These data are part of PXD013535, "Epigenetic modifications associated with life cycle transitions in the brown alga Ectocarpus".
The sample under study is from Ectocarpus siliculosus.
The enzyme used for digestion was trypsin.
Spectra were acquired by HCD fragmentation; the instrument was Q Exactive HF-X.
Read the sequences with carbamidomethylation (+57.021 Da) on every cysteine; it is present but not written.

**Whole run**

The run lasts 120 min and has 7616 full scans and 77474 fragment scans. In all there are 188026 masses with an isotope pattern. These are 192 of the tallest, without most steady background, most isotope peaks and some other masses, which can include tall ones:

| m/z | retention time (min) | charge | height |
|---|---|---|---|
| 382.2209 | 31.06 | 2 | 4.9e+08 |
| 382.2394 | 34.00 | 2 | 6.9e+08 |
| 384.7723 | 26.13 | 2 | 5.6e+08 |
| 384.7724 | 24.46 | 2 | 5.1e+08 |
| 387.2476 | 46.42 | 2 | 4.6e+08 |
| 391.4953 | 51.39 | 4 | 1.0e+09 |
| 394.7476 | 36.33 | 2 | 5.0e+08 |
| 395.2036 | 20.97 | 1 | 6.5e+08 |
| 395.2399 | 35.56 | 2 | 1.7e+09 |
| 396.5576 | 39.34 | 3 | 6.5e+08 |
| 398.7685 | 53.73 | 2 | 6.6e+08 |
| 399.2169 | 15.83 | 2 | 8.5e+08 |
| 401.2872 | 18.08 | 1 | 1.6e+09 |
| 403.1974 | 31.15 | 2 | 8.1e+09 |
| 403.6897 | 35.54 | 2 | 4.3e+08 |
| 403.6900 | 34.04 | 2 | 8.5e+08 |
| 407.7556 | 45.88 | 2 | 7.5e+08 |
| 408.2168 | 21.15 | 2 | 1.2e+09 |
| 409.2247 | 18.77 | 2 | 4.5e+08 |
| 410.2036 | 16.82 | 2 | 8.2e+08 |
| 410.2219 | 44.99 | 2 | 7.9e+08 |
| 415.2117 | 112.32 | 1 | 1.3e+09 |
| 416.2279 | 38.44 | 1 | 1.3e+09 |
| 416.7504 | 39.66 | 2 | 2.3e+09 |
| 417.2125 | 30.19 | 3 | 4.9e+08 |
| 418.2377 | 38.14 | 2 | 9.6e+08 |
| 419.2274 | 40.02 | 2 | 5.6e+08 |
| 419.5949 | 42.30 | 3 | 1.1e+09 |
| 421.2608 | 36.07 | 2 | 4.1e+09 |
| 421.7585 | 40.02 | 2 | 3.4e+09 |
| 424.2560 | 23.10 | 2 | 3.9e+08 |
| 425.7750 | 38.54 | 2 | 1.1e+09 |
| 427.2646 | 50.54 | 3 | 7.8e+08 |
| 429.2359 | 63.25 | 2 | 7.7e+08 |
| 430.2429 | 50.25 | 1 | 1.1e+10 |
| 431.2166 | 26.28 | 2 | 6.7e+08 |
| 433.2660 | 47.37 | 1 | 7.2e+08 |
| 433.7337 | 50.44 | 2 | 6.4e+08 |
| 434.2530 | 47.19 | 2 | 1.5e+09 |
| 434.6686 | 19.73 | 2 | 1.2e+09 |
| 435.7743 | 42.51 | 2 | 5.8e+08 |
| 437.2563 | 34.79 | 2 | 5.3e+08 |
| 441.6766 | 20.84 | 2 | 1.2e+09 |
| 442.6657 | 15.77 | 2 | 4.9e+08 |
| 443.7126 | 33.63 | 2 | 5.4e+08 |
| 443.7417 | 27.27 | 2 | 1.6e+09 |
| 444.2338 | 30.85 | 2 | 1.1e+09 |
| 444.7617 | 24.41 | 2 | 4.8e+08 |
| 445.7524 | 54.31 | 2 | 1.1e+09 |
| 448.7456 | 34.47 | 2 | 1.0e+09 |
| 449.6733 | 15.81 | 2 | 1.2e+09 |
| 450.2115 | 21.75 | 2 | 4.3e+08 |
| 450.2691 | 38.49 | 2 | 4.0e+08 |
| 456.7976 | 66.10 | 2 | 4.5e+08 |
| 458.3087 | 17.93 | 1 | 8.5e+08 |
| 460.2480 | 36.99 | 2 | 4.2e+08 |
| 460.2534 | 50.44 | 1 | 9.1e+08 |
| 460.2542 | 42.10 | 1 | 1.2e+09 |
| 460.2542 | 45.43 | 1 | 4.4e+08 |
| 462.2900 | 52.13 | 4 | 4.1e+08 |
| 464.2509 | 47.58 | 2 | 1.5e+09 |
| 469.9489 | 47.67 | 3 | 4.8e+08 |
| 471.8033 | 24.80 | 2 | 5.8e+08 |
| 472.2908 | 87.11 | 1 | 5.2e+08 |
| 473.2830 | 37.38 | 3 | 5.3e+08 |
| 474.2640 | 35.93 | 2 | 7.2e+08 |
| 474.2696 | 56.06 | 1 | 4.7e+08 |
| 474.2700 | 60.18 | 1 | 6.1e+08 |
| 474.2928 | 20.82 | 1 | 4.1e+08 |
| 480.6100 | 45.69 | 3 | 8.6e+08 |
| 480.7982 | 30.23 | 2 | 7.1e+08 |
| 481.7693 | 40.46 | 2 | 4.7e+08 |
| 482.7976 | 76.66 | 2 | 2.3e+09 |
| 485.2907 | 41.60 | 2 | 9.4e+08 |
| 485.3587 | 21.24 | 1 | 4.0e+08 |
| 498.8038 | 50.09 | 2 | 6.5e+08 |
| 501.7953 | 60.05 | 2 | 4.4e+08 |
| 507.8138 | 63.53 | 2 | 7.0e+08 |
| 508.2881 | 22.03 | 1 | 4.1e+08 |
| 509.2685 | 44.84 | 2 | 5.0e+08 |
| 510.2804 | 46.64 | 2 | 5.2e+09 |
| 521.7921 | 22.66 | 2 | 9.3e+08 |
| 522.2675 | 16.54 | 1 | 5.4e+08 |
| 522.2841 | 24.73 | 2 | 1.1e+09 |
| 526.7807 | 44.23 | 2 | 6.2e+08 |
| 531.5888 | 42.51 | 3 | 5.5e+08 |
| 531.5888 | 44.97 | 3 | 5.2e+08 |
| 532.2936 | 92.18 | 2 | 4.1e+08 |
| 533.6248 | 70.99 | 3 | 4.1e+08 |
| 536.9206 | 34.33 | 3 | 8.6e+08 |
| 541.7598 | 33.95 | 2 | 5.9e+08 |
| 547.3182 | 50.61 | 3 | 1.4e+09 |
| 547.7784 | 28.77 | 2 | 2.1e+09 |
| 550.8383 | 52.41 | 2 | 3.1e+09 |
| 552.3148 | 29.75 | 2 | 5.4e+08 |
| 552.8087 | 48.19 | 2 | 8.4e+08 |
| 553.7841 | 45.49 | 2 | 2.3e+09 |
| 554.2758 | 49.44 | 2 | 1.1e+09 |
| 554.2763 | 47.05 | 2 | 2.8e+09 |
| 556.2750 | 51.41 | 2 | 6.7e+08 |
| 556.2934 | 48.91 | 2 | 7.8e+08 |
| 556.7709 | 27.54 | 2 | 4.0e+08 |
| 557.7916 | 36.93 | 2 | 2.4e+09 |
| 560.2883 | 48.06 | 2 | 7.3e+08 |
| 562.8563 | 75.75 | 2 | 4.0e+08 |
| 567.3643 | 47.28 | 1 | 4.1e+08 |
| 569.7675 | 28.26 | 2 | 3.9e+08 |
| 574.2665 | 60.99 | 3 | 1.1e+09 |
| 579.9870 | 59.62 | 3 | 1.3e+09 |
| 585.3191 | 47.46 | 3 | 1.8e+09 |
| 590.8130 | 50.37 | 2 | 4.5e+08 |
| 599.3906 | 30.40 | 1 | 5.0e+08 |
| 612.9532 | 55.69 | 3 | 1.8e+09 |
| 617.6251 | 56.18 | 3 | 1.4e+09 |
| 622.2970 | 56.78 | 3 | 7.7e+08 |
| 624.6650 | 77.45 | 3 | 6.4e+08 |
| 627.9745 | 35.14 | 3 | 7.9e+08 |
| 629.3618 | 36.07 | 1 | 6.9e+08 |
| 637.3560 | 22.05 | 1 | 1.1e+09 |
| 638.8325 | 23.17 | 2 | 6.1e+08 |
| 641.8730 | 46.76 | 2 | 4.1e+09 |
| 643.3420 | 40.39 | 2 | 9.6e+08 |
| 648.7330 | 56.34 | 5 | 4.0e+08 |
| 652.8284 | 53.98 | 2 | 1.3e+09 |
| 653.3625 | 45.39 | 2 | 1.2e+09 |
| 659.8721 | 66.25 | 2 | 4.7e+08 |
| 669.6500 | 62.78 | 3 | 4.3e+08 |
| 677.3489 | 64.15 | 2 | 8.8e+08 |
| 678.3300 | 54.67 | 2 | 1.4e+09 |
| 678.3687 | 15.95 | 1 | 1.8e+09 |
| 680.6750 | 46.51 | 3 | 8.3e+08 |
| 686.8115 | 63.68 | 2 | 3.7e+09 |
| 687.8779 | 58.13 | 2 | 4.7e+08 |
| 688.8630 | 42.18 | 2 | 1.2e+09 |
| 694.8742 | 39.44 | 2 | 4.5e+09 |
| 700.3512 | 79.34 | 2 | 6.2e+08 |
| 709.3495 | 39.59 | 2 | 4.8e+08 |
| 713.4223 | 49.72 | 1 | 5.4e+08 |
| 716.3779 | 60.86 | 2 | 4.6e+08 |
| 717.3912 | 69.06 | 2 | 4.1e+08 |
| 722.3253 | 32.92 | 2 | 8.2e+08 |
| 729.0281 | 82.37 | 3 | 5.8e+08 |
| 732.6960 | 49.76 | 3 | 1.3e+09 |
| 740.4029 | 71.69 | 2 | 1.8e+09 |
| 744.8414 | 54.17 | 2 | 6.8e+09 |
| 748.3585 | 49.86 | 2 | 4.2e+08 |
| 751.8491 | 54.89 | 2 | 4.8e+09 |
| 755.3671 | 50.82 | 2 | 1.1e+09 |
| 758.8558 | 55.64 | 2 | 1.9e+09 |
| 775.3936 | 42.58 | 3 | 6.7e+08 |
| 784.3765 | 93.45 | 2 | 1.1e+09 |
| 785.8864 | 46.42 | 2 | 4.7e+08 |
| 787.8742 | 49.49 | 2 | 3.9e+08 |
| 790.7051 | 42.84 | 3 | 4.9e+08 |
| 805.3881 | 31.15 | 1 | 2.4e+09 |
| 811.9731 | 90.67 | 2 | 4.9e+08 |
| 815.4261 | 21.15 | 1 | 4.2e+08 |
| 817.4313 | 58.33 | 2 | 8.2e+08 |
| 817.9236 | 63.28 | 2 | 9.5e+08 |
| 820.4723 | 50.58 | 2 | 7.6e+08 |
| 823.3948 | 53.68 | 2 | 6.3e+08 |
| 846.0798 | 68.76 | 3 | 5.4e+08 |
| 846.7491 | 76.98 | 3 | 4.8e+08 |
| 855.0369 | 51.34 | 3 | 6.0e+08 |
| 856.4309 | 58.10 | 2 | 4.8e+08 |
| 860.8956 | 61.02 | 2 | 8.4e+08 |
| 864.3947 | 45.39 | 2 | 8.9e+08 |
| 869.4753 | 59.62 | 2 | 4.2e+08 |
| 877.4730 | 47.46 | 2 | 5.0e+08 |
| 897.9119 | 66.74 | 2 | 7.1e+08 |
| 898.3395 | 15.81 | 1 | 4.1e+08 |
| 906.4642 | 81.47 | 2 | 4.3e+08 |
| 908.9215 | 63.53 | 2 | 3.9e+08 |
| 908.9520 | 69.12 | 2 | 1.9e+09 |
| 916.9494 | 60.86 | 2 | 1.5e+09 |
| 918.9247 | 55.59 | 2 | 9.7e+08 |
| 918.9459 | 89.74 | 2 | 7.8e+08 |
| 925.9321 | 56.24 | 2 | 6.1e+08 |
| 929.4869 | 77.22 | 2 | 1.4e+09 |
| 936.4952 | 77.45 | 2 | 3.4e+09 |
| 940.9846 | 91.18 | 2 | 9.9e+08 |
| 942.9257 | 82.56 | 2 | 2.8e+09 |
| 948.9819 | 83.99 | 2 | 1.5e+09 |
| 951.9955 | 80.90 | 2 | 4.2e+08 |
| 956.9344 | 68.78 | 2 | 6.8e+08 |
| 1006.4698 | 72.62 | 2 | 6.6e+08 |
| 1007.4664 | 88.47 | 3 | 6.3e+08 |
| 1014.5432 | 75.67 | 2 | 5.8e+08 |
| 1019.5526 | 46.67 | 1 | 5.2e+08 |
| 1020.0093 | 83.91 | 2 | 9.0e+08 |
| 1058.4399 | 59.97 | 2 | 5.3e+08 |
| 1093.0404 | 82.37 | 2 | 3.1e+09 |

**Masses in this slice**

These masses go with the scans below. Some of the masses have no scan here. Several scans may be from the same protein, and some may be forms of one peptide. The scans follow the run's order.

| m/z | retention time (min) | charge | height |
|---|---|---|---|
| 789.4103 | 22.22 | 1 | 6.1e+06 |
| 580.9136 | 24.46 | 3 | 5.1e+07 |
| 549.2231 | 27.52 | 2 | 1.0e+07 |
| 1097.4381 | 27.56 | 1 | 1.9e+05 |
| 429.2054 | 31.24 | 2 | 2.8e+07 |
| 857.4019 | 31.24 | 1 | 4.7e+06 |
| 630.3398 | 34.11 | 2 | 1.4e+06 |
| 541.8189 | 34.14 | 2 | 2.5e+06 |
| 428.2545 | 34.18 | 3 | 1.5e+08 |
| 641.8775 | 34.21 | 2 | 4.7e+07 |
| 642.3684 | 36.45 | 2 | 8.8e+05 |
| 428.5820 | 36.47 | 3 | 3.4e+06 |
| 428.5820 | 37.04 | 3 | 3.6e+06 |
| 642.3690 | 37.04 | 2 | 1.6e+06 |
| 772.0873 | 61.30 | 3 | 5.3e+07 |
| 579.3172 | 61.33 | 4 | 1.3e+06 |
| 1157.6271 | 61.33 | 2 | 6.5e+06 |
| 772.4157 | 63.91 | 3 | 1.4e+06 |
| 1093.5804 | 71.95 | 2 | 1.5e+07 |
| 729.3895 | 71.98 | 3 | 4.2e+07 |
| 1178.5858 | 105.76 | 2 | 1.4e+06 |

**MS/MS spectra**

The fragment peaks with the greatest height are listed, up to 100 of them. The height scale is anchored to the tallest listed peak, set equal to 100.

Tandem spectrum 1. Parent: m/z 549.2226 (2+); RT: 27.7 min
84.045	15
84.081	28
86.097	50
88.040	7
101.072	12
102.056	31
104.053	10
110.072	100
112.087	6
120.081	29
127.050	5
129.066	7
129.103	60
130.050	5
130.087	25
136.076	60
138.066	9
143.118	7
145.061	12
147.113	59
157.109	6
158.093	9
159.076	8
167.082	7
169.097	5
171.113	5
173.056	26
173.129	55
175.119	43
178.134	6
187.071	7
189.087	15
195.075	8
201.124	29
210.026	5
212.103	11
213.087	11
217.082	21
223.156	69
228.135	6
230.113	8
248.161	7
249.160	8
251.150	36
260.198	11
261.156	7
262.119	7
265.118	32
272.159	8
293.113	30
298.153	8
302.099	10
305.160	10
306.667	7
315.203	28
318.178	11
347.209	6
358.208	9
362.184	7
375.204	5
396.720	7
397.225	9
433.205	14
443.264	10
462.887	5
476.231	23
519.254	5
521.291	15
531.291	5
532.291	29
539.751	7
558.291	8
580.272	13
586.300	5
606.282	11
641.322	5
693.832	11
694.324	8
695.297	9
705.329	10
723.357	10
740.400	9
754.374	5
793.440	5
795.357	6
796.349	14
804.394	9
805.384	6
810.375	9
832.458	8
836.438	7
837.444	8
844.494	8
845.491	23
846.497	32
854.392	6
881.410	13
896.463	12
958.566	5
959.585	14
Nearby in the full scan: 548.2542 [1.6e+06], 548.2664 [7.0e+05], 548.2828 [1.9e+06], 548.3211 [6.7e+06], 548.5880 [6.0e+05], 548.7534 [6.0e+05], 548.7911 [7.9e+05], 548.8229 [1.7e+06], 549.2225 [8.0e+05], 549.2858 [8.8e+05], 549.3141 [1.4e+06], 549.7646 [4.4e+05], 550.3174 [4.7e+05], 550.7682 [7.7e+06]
Peaks accounted for: 147.11 y1, 261.16 y2, 318.18 y3, 433.21 y4, 580.27 y5, 695.30 y6, 796.35 y7, 173.06 b2, 302.10 b3, 129.10 y1-H2O, 130.09 y1-NH3, 88.04 a1, 145.06 a2, 84.05 Imm-E-H2O, 84.08 Imm-K-NH3, 102.06 Imm-E, 120.08 Imm-F
Likeliest peptide: DGETDFN[Deamidated]GNK - 98%

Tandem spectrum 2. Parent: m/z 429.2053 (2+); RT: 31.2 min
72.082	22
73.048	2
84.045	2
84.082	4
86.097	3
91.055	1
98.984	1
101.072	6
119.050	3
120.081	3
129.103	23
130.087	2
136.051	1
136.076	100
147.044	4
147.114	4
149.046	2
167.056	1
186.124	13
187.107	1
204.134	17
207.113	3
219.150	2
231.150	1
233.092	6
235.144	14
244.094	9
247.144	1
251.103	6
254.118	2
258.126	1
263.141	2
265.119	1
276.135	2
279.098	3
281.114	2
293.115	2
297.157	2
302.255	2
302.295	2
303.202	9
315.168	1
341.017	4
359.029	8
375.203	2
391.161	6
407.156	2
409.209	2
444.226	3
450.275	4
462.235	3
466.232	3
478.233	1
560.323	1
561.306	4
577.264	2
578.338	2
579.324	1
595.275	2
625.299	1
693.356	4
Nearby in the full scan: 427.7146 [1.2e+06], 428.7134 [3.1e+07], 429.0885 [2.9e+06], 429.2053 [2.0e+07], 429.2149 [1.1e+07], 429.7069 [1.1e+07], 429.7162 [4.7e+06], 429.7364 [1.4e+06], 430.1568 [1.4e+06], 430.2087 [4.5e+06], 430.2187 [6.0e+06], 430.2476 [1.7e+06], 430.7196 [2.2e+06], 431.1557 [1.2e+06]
Peaks accounted for: 281.11 y2, 409.21 y3, 466.23 y4, 595.28 y5, 263.14 b2, 577.26 y5-H2O, 235.14 a2, 186.12 int(GK), 265.12 int(YE-CO), 293.12 int(YE), 297.16 int(EGK-H2O), 315.17 int(EGK), 462.24 int(EGKF), 478.23 int(YEGK), 72.08 Imm-V, 84.05 Imm-E-H2O, 84.08 Imm-K-NH3, 120.08 Imm-F, 136.08 Imm-Y
Likeliest peptide: VYEGKFD - 95%
Probably co-isolated: YDQFVGK [z=2] - 147.11 y1, 204.13 y2, 279.10 b2, 303.20 y3, 407.16 b3, 450.28 y4, 693.36 y6

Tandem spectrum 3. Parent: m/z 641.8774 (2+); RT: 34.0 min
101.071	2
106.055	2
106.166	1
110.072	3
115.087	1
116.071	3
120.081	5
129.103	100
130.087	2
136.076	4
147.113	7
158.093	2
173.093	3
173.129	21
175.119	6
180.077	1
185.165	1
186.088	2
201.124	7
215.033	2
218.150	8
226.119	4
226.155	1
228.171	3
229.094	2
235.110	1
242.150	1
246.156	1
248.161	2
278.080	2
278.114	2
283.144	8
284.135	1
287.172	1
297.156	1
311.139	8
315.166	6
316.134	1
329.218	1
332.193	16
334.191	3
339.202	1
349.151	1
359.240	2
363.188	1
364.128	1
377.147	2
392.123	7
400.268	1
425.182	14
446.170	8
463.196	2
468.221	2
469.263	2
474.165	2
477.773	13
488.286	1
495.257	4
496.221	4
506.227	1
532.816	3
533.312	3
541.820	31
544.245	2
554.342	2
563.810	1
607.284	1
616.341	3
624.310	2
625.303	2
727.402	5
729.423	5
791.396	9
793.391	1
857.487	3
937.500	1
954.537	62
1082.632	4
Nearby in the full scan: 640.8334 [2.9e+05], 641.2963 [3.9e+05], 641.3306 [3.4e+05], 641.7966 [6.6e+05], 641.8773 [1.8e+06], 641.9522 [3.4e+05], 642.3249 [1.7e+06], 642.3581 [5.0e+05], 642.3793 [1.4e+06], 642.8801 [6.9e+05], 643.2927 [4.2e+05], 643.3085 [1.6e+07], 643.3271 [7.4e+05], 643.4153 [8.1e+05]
Peaks accounted for: 175.12 y1, 246.16 y2, 359.24 y3, 488.29 y4, 616.34 y5, 729.42 y6, 857.49 y7, 954.54 y8, 477.77 y8(2+), 1082.63 y9, 541.82 y9(2+), 201.12 b2, 329.22 b3, 158.09 y1-NH3, 469.26 y8-NH3(2+), 532.82 y9-H2O(2+), 533.31 y9-NH3(2+), 173.13 a2, 339.20 int(PQL), 101.07 Imm-Q
Likeliest peptide: TVKPQLQEIAR - 99%

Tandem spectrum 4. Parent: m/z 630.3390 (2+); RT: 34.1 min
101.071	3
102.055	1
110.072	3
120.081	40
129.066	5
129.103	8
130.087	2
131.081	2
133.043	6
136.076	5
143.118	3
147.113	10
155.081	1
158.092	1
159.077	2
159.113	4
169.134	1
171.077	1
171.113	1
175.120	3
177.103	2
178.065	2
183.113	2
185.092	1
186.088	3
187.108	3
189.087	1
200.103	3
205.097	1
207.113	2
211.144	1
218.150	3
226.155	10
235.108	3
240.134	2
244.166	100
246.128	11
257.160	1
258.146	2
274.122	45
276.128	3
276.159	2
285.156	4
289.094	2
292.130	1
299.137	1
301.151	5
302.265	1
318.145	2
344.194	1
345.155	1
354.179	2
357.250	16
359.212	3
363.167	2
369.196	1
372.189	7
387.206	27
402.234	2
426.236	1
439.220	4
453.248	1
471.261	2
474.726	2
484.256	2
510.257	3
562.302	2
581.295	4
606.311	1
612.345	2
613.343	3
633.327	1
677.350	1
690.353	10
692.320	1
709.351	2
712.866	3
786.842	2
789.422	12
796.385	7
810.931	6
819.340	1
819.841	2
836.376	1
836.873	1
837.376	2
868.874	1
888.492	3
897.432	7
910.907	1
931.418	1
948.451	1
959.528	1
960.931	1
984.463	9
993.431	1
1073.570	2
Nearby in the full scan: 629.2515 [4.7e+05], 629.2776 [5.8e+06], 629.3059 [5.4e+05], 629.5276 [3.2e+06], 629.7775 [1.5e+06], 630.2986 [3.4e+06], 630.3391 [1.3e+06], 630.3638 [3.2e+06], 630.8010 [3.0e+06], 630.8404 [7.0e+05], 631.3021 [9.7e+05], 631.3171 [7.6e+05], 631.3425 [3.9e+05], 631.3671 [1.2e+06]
Peaks accounted for: 175.12 y1, 633.33 y6, 690.35 y7, 789.42 y8, 888.49 y9, 959.53 y10, 1073.57 y11, 187.11 b2, 301.15 b3, 372.19 b4, 471.26 b5, 158.09 y1-NH3, 354.18 b4-H2O, 453.25 b5-H2O, 159.11 a2, 344.19 a4
Likeliest peptide: SVNAVVGATTANR - 90%

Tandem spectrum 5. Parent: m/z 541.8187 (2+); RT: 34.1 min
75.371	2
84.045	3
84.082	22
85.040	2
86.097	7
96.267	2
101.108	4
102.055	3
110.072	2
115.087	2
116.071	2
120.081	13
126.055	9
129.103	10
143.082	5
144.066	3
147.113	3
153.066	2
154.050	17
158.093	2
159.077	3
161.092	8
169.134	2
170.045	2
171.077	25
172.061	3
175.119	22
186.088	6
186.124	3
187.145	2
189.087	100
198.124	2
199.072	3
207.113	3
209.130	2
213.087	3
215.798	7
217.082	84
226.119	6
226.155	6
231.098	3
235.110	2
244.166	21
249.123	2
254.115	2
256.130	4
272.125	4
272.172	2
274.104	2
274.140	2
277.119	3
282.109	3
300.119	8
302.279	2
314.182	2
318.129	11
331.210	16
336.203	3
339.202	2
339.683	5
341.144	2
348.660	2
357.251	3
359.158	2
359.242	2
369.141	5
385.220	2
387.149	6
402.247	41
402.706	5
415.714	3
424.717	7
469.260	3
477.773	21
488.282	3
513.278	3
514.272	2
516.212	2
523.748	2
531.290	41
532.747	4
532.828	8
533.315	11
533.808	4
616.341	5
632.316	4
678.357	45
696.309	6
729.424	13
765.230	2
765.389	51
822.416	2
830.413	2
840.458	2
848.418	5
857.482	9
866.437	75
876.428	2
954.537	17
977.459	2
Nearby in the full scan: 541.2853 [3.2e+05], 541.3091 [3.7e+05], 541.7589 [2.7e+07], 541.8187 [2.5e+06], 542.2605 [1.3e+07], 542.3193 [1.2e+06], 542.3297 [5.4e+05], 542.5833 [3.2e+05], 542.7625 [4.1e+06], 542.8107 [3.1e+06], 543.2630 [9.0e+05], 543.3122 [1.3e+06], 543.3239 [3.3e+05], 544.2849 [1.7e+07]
Against scan 3, the neutral mass is about 200.12 Da lighter. Shared peaks include that scan's y1, y3, y4, y5, y6, y7, y8 and y8(2+).
Peaks accounted for: 175.12 y1, 359.24 y3, 488.28 y4, 616.34 y5, 729.42 y6, 857.48 y7, 954.54 y8, 477.77 y8(2+), 226.16 b2, 158.09 y1-NH3, 840.46 y7-NH3, 469.26 y8-NH3(2+), 209.13 b2-NH3, 336.20 b3-H2O, 101.11 a1, 84.05 Imm-E-H2O, 84.08 Imm-K-NH3, 86.10 Imm-L/I, 102.06 Imm-E
Likeliest peptide: KPQLQEIAR - 90%

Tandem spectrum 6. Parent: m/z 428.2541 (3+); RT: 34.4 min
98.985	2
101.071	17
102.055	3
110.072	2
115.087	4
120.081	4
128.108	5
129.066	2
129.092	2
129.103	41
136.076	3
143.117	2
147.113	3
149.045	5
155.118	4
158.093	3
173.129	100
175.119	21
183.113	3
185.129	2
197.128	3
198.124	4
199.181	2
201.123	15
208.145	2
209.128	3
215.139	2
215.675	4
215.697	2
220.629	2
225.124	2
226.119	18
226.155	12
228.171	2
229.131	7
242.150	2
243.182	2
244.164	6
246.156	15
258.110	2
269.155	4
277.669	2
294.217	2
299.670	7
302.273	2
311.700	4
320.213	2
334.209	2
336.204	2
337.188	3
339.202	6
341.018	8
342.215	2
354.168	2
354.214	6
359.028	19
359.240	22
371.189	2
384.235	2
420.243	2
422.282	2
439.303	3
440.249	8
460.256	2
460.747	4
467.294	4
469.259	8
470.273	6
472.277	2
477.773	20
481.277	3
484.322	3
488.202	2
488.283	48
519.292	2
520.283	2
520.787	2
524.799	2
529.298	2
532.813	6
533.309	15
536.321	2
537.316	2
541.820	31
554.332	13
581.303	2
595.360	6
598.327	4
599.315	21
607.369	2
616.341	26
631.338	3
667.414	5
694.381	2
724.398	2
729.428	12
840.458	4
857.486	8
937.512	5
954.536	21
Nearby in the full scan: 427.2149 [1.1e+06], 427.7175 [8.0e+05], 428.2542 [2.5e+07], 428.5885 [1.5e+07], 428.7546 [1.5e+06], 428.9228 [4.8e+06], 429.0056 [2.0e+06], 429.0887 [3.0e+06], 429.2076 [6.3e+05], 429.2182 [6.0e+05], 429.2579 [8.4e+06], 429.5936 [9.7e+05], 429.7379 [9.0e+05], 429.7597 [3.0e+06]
The same neutral mass as scan 3, in a different charge state and at about the same time. The peaks in common include scan 3's y3, y4, y5, y6, y7, y8, y8(2+) and y9(2+).
Peaks accounted for: 175.12 y1, 246.16 y2, 359.24 y3, 488.28 y4, 616.34 y5, 729.43 y6, 857.49 y7, 954.54 y8, 477.77 y8(2+), 541.82 y9(2+), 201.12 b2, 554.33 b5, 277.67 b5(2+), 667.41 b6, 334.21 b6(2+), 158.09 y1-NH3, 229.13 y2-NH3, 342.22 y3-NH3, 470.27 y4-H2O, 598.33 y5-H2O, 599.32 y5-NH3, 299.67 y5-H2O(2+), 840.46 y7-NH3, 420.24 y7-H2O(2+), 937.51 y8-NH3, 469.26 y8-NH3(2+), 532.81 y9-H2O(2+), 533.31 y9-NH3(2+), 183.11 b2-H2O, 536.32 b5-H2O, 269.16 b5-NH3(2+), 173.13 a2, 185.13 int(IA), 198.12 int(PQ-CO), 226.12 int(PQ), 226.16 int(KP), 228.17 int(VK), 242.15 int(QL), 258.11 int(QE), 339.20 int(PQL), 354.21 int(KPQ), 467.29 int(KPQL), 101.07 Imm-Q, 102.06 Imm-E
Likeliest peptide: TVKPQLQEIAR - 99%

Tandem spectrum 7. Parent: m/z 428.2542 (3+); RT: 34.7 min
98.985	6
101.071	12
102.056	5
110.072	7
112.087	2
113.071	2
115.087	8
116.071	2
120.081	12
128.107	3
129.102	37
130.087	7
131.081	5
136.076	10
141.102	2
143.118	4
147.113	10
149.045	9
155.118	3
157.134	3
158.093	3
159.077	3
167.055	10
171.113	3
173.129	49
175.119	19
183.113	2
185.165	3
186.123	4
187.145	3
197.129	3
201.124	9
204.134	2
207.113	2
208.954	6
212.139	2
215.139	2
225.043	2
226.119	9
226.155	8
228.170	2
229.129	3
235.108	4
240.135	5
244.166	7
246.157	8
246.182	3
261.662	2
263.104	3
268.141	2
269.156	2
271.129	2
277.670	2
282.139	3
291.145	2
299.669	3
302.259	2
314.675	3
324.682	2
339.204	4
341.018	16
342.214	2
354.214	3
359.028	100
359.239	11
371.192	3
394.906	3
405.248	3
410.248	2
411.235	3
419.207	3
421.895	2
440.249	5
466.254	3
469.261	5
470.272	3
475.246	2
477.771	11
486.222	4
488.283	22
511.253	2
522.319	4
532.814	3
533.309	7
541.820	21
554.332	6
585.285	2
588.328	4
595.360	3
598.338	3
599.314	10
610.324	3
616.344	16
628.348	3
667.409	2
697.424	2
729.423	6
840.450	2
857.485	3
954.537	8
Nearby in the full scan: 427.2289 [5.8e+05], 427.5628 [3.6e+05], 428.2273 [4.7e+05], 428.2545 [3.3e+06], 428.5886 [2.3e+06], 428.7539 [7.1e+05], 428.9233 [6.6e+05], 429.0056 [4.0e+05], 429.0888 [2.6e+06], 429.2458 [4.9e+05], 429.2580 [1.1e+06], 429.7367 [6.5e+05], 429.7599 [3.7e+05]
Same precursor as scan 6 and at about the same time. Shared peaks include scan 6's y3, y4, y5, y6, y7, y8, y8(2+) and y9(2+).
Peaks accounted for: 175.12 y1, 246.16 y2, 359.24 y3, 488.28 y4, 616.34 y5, 729.42 y6, 857.49 y7, 954.54 y8, 477.77 y8(2+), 541.82 y9(2+), 201.12 b2, 554.33 b5, 277.67 b5(2+), 667.41 b6, 158.09 y1-NH3, 229.13 y2-NH3, 342.21 y3-NH3, 470.27 y4-H2O, 598.34 y5-H2O, 599.31 y5-NH3, 299.67 y5-H2O(2+), 840.45 y7-NH3, 469.26 y8-NH3(2+), 532.81 y9-H2O(2+), 533.31 y9-NH3(2+), 183.11 b2-H2O, 269.16 b5-NH3(2+), 173.13 a2, 339.20 int(PQL), 354.21 int(KPQ), 371.19 int(LQE), 101.07 Imm-Q, 102.06 Imm-E, 112.09 Imm-R-NH3
Likeliest peptide: TVKPQLQEIAR - 99%

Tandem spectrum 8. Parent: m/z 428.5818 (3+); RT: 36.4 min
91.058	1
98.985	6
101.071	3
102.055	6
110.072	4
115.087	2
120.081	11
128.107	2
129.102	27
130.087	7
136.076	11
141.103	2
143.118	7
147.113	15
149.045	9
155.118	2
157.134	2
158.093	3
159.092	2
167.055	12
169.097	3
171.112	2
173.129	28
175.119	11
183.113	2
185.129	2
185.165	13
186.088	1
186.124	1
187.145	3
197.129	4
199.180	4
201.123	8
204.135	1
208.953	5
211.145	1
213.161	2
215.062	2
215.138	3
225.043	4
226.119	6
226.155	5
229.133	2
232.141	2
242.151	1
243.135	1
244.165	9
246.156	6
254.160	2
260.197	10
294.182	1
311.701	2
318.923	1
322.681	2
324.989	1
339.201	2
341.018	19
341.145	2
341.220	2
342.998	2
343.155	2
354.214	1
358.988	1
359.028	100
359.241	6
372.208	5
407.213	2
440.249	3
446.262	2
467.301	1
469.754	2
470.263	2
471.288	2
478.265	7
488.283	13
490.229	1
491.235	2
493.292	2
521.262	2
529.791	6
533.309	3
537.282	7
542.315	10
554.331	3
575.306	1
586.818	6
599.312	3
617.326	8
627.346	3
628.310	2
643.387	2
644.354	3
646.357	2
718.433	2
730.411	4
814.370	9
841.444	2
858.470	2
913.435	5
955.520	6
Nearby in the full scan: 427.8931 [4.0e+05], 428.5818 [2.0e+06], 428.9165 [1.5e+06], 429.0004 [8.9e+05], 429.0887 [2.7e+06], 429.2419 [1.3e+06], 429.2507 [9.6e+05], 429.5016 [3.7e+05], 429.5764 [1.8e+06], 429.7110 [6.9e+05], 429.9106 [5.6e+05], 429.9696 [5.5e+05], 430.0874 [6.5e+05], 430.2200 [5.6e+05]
Relative to scan 7, the neutral mass is about 0.98 Da heavier. The peaks in common include scan 7's b2, b5, y1, y2, y3 and y4. Moved by the same mass, divided by the ion's charge: that scan's y5 to 617.33, y6 to 730.41, y7 to 858.47, y8 to 955.52, y8(2+) to 478.27.
Peaks accounted for: 175.12 y1, 246.16 y2, 359.24 y3, 488.28 y4, 617.33 y5, 730.41 y6, 858.47 y7, 955.52 y8, 478.27 y8(2+), 542.32 y9(2+), 201.12 b2, 554.33 b5, 158.09 y1-NH3, 229.13 y2-NH3, 599.31 y5-H2O, 841.44 y7-NH3, 469.75 y8-NH3(2+), 533.31 y9-H2O(2+), 183.11 b2-H2O, 173.13 a2, 339.20 int(PQL), 354.21 int(KPQ), 467.30 int(KPQL), 101.07 Imm-Q, 102.06 Imm-E
Likeliest peptide: TVKPQLQ[Deamidated]EIAR - 99%

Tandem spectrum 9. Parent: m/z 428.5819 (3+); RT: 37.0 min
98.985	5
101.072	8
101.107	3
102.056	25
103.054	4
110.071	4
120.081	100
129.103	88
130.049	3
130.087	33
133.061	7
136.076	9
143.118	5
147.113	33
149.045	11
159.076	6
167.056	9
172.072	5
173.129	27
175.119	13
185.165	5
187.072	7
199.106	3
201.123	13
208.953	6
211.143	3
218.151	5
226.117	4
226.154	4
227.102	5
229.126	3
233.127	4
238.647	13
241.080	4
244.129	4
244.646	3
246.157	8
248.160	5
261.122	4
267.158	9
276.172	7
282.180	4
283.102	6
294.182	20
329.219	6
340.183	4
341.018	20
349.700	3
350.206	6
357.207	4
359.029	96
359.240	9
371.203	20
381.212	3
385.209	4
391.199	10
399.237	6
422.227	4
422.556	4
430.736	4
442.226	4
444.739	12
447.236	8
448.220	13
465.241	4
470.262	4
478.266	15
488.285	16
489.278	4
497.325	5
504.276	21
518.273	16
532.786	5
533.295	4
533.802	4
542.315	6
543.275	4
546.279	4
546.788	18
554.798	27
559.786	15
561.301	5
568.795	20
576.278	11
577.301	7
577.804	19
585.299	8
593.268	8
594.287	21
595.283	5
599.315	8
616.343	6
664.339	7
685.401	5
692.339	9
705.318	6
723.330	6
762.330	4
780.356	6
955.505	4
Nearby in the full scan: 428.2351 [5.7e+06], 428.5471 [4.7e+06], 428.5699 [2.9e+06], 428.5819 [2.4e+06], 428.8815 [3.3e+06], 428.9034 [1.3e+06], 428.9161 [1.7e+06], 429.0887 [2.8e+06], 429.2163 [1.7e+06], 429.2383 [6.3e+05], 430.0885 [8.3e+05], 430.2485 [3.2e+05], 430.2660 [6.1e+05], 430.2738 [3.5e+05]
The same precursor as scan 8. A modification may sit on another residue here, which would move the fragments between the two sites. The peaks in common include scan 8's b2, y1, y2, y3, y4, y8(2+) and y9(2+).
Peaks accounted for: 175.12 y1, 246.16 y2, 359.24 y3, 488.29 y4, 244.65 y4(2+), 616.34 y5, 478.27 y8(2+), 542.32 y9(2+), 201.12 b2, 329.22 b3, 599.32 y5-NH3, 533.80 y9-NH3(2+), 173.13 a2, 101.07 Imm-Q, 101.11 Imm-K, 102.06 Imm-E
Likeliest peptide: TVKPQ[Deamidated]LQEIAR - 85%

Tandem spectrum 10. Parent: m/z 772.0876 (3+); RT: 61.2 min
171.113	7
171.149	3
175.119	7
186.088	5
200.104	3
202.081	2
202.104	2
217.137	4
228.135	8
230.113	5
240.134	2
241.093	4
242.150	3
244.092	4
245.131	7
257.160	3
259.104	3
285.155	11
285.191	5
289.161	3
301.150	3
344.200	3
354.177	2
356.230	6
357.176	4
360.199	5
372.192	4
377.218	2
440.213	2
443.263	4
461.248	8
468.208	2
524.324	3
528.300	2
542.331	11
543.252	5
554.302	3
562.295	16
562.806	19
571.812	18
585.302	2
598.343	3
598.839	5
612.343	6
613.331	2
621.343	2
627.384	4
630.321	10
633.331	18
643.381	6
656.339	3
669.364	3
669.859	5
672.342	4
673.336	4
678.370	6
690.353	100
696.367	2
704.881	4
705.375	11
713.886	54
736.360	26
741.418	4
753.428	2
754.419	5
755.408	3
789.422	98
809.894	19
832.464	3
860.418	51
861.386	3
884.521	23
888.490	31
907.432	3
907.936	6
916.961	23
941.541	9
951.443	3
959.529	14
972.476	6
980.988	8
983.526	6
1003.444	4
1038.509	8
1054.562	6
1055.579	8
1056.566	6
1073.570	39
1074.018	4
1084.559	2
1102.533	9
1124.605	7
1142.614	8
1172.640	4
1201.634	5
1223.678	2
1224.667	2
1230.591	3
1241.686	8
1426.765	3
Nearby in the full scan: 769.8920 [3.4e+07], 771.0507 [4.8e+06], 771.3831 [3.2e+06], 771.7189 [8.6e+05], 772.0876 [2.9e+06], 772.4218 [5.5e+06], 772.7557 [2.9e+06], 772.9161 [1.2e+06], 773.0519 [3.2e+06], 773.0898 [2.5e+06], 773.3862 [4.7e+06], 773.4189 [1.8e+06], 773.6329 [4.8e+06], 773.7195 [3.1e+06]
Compared with scan 4, the neutral mass is about 1054.58 Da heavier. Recurring here: scan 4's y1, y6, y7, y8, y9, y10 and y11. Moved by the same mass: that scan's b2 to 1241.69 (b13 here), b4 to 1426.77 (b15 here).
Peaks accounted for: 175.12 y1, 289.16 y2, 360.20 y3, 461.25 y4, 562.30 y5, 633.33 y6, 690.35 y7, 789.42 y8, 888.49 y9, 959.53 y10, 1073.57 y11, 1172.64 y12, 285.19 b3, 356.23 b4, 443.26 b5, 542.33 b6, 643.38 b7, 884.52 b9, 941.54 b10, 1055.58 b11, 528.30 b11(2+), 1142.61 b12, 571.81 b12(2+), 1241.69 b13, 621.34 b13(2+), 678.37 b14(2+), 1426.77 b15, 713.89 b15(2+), 672.34 y7-H2O, 1056.57 y22-NH3(2+), 524.32 b6-H2O, 753.43 b8-H2O, 377.22 b8-H2O(2+), 1124.61 b12-H2O, 562.81 b12-H2O(2+), 1223.68 b13-H2O, 1224.67 b13-NH3, 612.34 b13-H2O(2+), 669.36 b14-H2O(2+), 669.86 b14-NH3(2+), 704.88 b15-H2O(2+), 705.38 b15-NH3(2+), 832.46 b18-H2O(2+), 171.11 int(VA), 186.09 int(NA), 202.08 int(NS), 228.14 int(GVA), 230.11 int(TQ), 241.09 int(GNS-H2O), 242.15 int(QI), 259.10 int(GNS), 285.16 int(IGN), 301.15 int(NSV)
Likeliest peptide: KGVASVTQIGNSVNAVVGATTANR - 99%

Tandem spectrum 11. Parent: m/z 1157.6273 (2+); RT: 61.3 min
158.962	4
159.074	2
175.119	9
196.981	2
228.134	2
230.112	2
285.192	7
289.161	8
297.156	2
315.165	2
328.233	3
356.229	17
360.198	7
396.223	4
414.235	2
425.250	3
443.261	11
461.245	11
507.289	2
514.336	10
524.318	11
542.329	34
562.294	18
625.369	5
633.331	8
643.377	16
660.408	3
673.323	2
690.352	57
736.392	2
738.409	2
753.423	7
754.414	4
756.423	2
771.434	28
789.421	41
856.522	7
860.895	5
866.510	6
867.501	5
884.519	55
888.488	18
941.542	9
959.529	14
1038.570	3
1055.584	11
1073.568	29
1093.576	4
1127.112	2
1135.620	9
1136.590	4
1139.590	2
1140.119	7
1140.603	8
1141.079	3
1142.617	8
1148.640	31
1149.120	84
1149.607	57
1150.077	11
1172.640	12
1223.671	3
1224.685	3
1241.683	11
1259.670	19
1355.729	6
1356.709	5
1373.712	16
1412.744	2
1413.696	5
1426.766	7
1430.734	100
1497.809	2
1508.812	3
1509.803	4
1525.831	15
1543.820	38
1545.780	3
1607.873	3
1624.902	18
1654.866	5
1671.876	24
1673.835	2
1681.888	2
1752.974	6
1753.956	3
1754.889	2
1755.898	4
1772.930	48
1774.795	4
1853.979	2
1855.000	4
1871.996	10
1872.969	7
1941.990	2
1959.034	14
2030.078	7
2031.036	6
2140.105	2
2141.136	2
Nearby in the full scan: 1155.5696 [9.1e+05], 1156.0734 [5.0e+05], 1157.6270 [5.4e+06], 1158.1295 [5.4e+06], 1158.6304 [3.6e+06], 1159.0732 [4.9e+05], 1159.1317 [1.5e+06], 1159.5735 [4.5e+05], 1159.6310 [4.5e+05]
Same neutral mass as scan 10, in a different charge state and at about the same time. The peaks in common include that scan's y5, y6, y7, y8, y9, y10, y11 and y12.
Peaks accounted for: 175.12 y1, 289.16 y2, 360.20 y3, 461.25 y4, 562.29 y5, 633.33 y6, 690.35 y7, 789.42 y8, 888.49 y9, 959.53 y10, 1073.57 y11, 1172.64 y12, 1259.67 y13, 1373.71 y14, 1430.73 y15, 1543.82 y16, 1671.88 y17, 1772.93 y18, 1872.00 y19, 1959.03 y20, 2030.08 y21, 1093.58 y23(2+), 285.19 b3, 356.23 b4, 443.26 b5, 542.33 b6, 643.38 b7, 771.43 b8, 884.52 b9, 941.54 b10, 1055.58 b11, 1142.62 b12, 1241.68 b13, 1355.73 b14, 1426.77 b15, 1525.83 b16, 1624.90 b17, 1752.97 b19, 673.32 y7-NH3, 1413.70 y15-NH3, 1755.90 y18-NH3, 1941.99 y20-NH3, 425.25 b5-H2O, 524.32 b6-H2O, 625.37 b7-H2O, 753.42 b8-H2O, 754.41 b8-NH3, 866.51 b9-H2O, 867.50 b9-NH3, 1223.67 b13-H2O, 1508.81 b16-NH3, 1607.87 b17-NH3, 328.23 a4, 514.34 a6, 856.52 a9, 1149.12 prec-NH3(2+), 228.13 int(GVA), 230.11 int(TQ), 315.17 int(GVAS), 1509.80 b16-NH3+i
Likeliest peptide: KGVASVTQIGNSVNAVVGATTANR - 99%

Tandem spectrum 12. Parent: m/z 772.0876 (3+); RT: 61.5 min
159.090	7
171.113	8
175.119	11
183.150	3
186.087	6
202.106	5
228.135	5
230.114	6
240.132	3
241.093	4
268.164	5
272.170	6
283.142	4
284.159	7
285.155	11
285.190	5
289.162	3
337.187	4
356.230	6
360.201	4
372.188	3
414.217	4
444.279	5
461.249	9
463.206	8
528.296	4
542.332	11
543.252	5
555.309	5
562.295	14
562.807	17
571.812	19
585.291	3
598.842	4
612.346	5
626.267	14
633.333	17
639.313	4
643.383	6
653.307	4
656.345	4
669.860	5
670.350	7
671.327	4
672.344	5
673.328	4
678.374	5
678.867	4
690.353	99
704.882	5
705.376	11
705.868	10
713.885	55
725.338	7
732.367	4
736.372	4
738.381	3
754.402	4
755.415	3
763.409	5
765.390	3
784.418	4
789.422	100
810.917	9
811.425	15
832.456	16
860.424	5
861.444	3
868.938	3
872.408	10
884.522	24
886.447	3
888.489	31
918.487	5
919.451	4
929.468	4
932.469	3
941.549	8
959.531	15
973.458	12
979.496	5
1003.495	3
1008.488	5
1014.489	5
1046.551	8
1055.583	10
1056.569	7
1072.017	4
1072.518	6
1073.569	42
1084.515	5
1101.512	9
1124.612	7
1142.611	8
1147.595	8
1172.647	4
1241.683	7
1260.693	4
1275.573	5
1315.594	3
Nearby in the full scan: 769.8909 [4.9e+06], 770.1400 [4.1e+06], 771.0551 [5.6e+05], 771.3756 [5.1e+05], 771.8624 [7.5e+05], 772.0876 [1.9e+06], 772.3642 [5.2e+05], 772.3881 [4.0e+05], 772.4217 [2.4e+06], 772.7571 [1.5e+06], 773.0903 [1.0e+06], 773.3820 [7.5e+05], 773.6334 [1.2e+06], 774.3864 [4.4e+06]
The same precursor as scan 10 and at about the same time. Recurring here: scan 10's y5, y6, y7, y8, y9, y10, y11 and y12.
Peaks accounted for: 175.12 y1, 289.16 y2, 360.20 y3, 461.25 y4, 562.30 y5, 633.33 y6, 690.35 y7, 789.42 y8, 888.49 y9, 959.53 y10, 1073.57 y11, 1172.65 y12, 285.19 b3, 356.23 b4, 542.33 b6, 643.38 b7, 884.52 b9, 941.55 b10, 1055.58 b11, 528.30 b11(2+), 1142.61 b12, 571.81 b12(2+), 1241.68 b13, 678.37 b14(2+), 713.89 b15(2+), 672.34 y7-H2O, 673.33 y7-NH3, 1056.57 y22-NH3(2+), 268.16 b3-NH3, 754.40 b8-NH3, 1124.61 b12-H2O, 562.81 b12-H2O(2+), 612.35 b13-H2O(2+), 669.86 b14-NH3(2+), 704.88 b15-H2O(2+), 705.38 b15-NH3(2+), 832.46 b18-H2O(2+), 171.11 int(VA), 186.09 int(NA), 228.14 int(GVA), 230.11 int(TQ), 285.16 int(IGN), 372.19 int(IGNS)
Likeliest peptide: KGVASVTQIGNSVNAVVGATTANR - 99%

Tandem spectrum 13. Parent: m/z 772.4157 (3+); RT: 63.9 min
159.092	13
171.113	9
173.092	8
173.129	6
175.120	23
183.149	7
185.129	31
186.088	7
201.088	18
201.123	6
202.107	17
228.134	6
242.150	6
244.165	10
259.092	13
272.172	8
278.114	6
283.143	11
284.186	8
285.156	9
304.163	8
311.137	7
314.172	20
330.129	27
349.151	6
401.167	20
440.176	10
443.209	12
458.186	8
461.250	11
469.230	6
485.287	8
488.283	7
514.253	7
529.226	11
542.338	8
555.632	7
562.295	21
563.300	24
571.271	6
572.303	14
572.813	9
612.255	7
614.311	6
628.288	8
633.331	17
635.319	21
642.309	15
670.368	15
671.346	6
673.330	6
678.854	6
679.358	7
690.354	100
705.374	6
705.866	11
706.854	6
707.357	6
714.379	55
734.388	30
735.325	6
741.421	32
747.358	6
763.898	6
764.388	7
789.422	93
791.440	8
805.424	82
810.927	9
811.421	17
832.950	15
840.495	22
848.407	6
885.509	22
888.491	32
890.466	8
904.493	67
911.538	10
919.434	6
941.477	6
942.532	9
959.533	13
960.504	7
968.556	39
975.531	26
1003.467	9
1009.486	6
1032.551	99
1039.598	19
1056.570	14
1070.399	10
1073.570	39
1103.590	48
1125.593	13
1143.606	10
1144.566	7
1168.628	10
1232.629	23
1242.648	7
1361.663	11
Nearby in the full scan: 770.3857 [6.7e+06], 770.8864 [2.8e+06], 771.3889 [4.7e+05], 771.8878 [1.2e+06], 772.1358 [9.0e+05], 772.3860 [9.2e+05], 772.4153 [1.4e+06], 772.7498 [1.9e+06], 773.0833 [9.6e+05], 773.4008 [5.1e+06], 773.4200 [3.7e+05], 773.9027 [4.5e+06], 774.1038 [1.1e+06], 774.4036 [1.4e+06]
Relative to scan 10, the neutral mass is about 0.98 Da heavier. The peaks in common include that scan's y4, y5, y6, y7, y8, y9, y10 and y11. Moved by the same mass, divided by the ion's charge: that scan's b9 to 885.51, b10 to 942.53, b11 to 1056.57, b12 to 1143.61, b12(2+) to 572.30.
Peaks accounted for: 175.12 y1, 461.25 y4, 562.30 y5, 633.33 y6, 690.35 y7, 789.42 y8, 888.49 y9, 959.53 y10, 1073.57 y11, 542.34 b6, 885.51 b9, 942.53 b10, 1056.57 b11, 1143.61 b12, 572.30 b12(2+), 678.85 b14(2+), 714.38 b15(2+), 673.33 y7-NH3, 707.36 y15-NH3(2+), 1125.59 b12-H2O, 563.30 b12-H2O(2+), 705.37 b15-H2O(2+), 705.87 b15-NH3(2+), 832.95 b18-H2O(2+), 228.13 int(GVA), 285.16 int(IGN), 679.36 b14(2+)+i
Likeliest peptide: KGVASVTQ[Deamidated]IGNSVNAVVGATTANR - 95%

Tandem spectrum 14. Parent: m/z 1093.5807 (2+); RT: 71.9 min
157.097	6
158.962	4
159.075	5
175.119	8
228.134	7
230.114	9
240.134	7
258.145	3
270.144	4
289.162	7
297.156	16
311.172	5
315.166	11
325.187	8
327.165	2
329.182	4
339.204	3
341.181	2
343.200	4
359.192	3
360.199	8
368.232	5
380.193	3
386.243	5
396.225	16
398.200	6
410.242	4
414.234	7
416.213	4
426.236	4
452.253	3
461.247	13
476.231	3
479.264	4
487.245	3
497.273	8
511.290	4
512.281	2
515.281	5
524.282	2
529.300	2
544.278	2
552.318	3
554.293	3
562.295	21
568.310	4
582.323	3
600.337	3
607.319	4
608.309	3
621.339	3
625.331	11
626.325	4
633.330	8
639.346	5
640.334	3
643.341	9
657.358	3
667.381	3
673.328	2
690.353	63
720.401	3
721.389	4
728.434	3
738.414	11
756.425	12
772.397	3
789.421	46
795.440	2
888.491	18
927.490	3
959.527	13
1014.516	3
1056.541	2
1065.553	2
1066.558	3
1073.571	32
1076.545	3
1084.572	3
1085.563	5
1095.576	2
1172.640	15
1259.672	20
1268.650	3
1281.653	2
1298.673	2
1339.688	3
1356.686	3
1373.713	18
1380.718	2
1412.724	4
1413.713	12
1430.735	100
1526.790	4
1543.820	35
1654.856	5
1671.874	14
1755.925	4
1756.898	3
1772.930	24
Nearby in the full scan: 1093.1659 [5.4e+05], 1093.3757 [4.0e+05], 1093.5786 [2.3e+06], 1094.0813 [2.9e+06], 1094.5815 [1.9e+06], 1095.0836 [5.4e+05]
Relative to scan 11, the neutral mass is about 128.09 Da lighter. Recurring here: scan 11's y11, y12, y13, y14, y15, y16, y17 and y18. Moved by the same mass: that scan's b3 to 157.10 (b2 here), b4 to 228.13 (b3 here), b5 to 315.17 (b4 here), b6 to 414.23 (b5 here), b7 to 515.28 (b6 here).
Peaks accounted for: 175.12 y1, 289.16 y2, 360.20 y3, 461.25 y4, 562.30 y5, 633.33 y6, 690.35 y7, 789.42 y8, 888.49 y9, 959.53 y10, 1073.57 y11, 1172.64 y12, 1259.67 y13, 1373.71 y14, 1430.74 y15, 1543.82 y16, 1671.87 y17, 1772.93 y18, 157.10 b2, 228.13 b3, 315.17 b4, 414.23 b5, 515.28 b6, 643.34 b7, 756.43 b8, 927.49 b10, 1014.52 b11, 1298.67 b14, 673.33 y7-NH3, 772.40 y8-NH3, 1056.54 y11-NH3, 621.34 y13-H2O(2+), 1356.69 y14-NH3, 1412.72 y15-H2O, 1413.71 y15-NH3, 1526.79 y16-NH3, 1654.86 y17-NH3, 297.16 b4-H2O, 396.23 b5-H2O, 497.27 b6-H2O, 625.33 b7-H2O, 738.41 b8-H2O, 795.44 b9-H2O, 1095.58 b12-H2O, 1281.65 b14-NH3, 1380.72 b15-NH3, 386.24 a5, 728.43 a8, 1084.57 prec-H2O(2+), 159.08 int(AS), 230.11 int(TQ), 240.13 int(VAS-H2O), 258.15 int(VAS), 311.17 int(VTQ-H2O), 325.19 int(TQI-H2O), 329.18 int(VTQ), 343.20 int(TQI), 359.19 int(ASVT), 416.21 int(SVTQ)
Likeliest peptide: GVASVTQIGNSVNAVVGATTANR - 99%

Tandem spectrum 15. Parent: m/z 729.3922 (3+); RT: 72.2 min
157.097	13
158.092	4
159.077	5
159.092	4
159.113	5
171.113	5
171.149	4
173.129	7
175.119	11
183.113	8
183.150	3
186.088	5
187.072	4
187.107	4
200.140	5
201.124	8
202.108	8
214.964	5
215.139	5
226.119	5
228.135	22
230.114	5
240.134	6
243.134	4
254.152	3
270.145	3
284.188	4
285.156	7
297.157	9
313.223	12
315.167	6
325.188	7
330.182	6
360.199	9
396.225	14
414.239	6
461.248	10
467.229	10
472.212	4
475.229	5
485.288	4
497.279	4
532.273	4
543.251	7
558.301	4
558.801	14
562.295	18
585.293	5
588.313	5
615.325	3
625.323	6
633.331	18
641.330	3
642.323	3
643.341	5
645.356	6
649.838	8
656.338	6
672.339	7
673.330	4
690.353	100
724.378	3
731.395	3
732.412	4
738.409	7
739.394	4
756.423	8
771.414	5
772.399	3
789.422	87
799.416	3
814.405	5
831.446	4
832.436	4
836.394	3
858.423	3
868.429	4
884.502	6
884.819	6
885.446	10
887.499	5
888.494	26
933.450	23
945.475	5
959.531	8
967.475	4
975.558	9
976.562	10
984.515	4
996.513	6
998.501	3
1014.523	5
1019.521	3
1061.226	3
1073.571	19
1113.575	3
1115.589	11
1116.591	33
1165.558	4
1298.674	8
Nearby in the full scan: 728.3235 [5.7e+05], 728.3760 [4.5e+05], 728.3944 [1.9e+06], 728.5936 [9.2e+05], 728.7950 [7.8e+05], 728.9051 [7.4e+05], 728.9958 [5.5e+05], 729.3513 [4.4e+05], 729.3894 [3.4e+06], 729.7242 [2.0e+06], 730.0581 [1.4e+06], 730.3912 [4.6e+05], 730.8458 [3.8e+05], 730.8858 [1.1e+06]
Same neutral mass as scan 14, at another charge and at about the same time. Recurring here: scan 14's y4, y5, y6, y7, y8, y9, y10 and y11.
Peaks accounted for: 175.12 y1, 360.20 y3, 461.25 y4, 562.30 y5, 633.33 y6, 690.35 y7, 789.42 y8, 888.49 y9, 959.53 y10, 1073.57 y11, 157.10 b2, 228.14 b3, 315.17 b4, 414.24 b5, 643.34 b7, 756.42 b8, 1014.52 b11, 1298.67 b14, 158.09 y1-NH3, 615.33 y6-H2O, 672.34 y7-H2O, 673.33 y7-NH3, 771.41 y8-H2O, 297.16 b4-H2O, 396.23 b5-H2O, 738.41 b8-H2O, 739.39 b8-NH3, 996.51 b11-H2O, 200.14 a3, 159.08 int(AS), 159.11 int(SV-CO), 171.11 int(VA), 173.13 int(VT-CO), 183.11 int(VT-H2O), 186.09 int(NA), 187.11 int(SV), 201.12 int(VT), 230.11 int(TQ), 285.16 int(IGN)
Likeliest peptide: GVASVTQIGNSVNAVVGATTANR - 99%

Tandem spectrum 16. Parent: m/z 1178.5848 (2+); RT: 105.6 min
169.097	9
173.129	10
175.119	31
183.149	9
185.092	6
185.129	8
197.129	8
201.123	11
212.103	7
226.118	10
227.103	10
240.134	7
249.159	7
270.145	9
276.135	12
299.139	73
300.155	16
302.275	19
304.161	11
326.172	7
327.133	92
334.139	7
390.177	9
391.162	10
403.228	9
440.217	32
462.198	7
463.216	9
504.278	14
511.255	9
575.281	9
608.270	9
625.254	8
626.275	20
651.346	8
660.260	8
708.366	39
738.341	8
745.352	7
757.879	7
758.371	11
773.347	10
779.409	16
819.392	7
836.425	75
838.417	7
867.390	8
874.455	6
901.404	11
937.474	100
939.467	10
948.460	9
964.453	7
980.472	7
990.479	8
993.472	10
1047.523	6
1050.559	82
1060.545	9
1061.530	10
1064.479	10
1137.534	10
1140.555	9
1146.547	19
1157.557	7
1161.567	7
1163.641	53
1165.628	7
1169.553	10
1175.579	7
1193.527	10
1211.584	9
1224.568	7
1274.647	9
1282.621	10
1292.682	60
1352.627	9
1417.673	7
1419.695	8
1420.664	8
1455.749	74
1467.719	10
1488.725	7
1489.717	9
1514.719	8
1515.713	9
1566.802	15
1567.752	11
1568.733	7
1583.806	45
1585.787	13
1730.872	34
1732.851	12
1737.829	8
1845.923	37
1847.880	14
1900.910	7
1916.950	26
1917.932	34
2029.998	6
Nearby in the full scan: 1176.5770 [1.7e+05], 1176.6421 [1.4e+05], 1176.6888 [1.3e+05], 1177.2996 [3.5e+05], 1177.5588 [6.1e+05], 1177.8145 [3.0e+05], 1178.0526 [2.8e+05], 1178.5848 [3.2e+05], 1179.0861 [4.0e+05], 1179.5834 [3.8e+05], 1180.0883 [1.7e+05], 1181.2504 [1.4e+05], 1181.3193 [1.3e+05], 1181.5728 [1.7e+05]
Peaks accounted for: 175.12 y1, 304.16 y2, 403.23 y3, 504.28 y4, 651.35 y5, 708.37 y6, 779.41 y7, 836.43 y8, 937.47 y9, 1050.56 y10, 1163.64 y11, 1292.68 y12, 1455.75 y13, 1583.81 y14, 1730.87 y15, 1916.95 y17, 327.13 b2, 440.22 b3, 511.26 b4, 626.28 b5, 773.35 b6, 901.40 b7, 1064.48 b8, 1193.53 b9, 1419.70 b11, 819.39 y8-NH3, 608.27 b5-H2O, 299.14 a2, 745.35 a6, 173.13 int(TV-CO), 185.13 int(IA), 201.12 int(TV), 276.14 int(FQ), 300.16 int(IAD), 334.14 int(ADF), 391.16 int(DFQ), 462.20 int(ADFQ), 463.22 int(YIAD)
Likeliest peptide: YYIADFQYELLTGAGFTVER - 90%

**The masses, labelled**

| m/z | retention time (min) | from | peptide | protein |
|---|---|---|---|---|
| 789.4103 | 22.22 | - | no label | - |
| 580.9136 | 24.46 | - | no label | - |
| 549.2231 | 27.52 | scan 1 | DGETDFN[Deamidated]GNK | PsbP C-terminal domain-containing protein (D8LLI1) |
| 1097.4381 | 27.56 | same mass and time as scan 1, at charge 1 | DGETDFN[Deamidated]GNK | PsbP C-terminal domain-containing protein (D8LLI1) |
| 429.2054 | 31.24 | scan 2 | VYEGKFD | PsbP C-terminal domain-containing protein (D8LLI1) |
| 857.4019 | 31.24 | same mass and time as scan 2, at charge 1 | VYEGKFD | PsbP C-terminal domain-containing protein (D8LLI1) |
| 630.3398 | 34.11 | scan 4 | SVNAVVGATTANR | PsbP C-terminal domain-containing protein (D8LLI1) |
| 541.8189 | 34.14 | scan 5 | KPQLQEIAR | PsbP C-terminal domain-containing protein (D8LLI1) |
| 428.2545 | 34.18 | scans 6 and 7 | TVKPQLQEIAR | PsbP C-terminal domain-containing protein (D8LLI1) |
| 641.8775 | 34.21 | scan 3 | TVKPQLQEIAR | PsbP C-terminal domain-containing protein (D8LLI1) |
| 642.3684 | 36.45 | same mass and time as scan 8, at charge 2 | TVKPQLQ[Deamidated]EIAR | PsbP C-terminal domain-containing protein (D8LLI1) |
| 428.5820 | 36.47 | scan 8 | TVKPQLQ[Deamidated]EIAR | PsbP C-terminal domain-containing protein (D8LLI1) |
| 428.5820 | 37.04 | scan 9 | TVKPQ[Deamidated]LQEIAR | PsbP C-terminal domain-containing protein (D8LLI1) |
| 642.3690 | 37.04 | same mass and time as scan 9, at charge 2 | TVKPQ[Deamidated]LQEIAR | PsbP C-terminal domain-containing protein (D8LLI1) |
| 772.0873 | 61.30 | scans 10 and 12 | KGVASVTQIGNSVNAVVGATTANR | PsbP C-terminal domain-containing protein (D8LLI1) |
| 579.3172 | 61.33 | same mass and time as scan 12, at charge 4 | KGVASVTQIGNSVNAVVGATTANR | PsbP C-terminal domain-containing protein (D8LLI1) |
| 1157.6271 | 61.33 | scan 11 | KGVASVTQIGNSVNAVVGATTANR | PsbP C-terminal domain-containing protein (D8LLI1) |
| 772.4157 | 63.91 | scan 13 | KGVASVTQ[Deamidated]IGNSVNAVVGATTANR | PsbP C-terminal domain-containing protein (D8LLI1) |
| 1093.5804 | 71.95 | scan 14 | GVASVTQIGNSVNAVVGATTANR | PsbP C-terminal domain-containing protein (D8LLI1) |
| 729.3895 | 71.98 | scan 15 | GVASVTQIGNSVNAVVGATTANR | PsbP C-terminal domain-containing protein (D8LLI1) |
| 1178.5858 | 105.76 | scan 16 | YYIADFQYELLTGAGFTVER | PsbP C-terminal domain-containing protein (D8LLI1) |

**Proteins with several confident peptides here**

- Scans 1, 2, 3, 4, 5, 6, 7, 8, 9, 10, 11, 12, 13, 14, 15 and 16: 8 peptides of PsbP C-terminal domain-containing protein (Esi_0368_0002, D8LLI1). These scans cover residues 222-275, 278-288 and 292-298 of its 298 residues.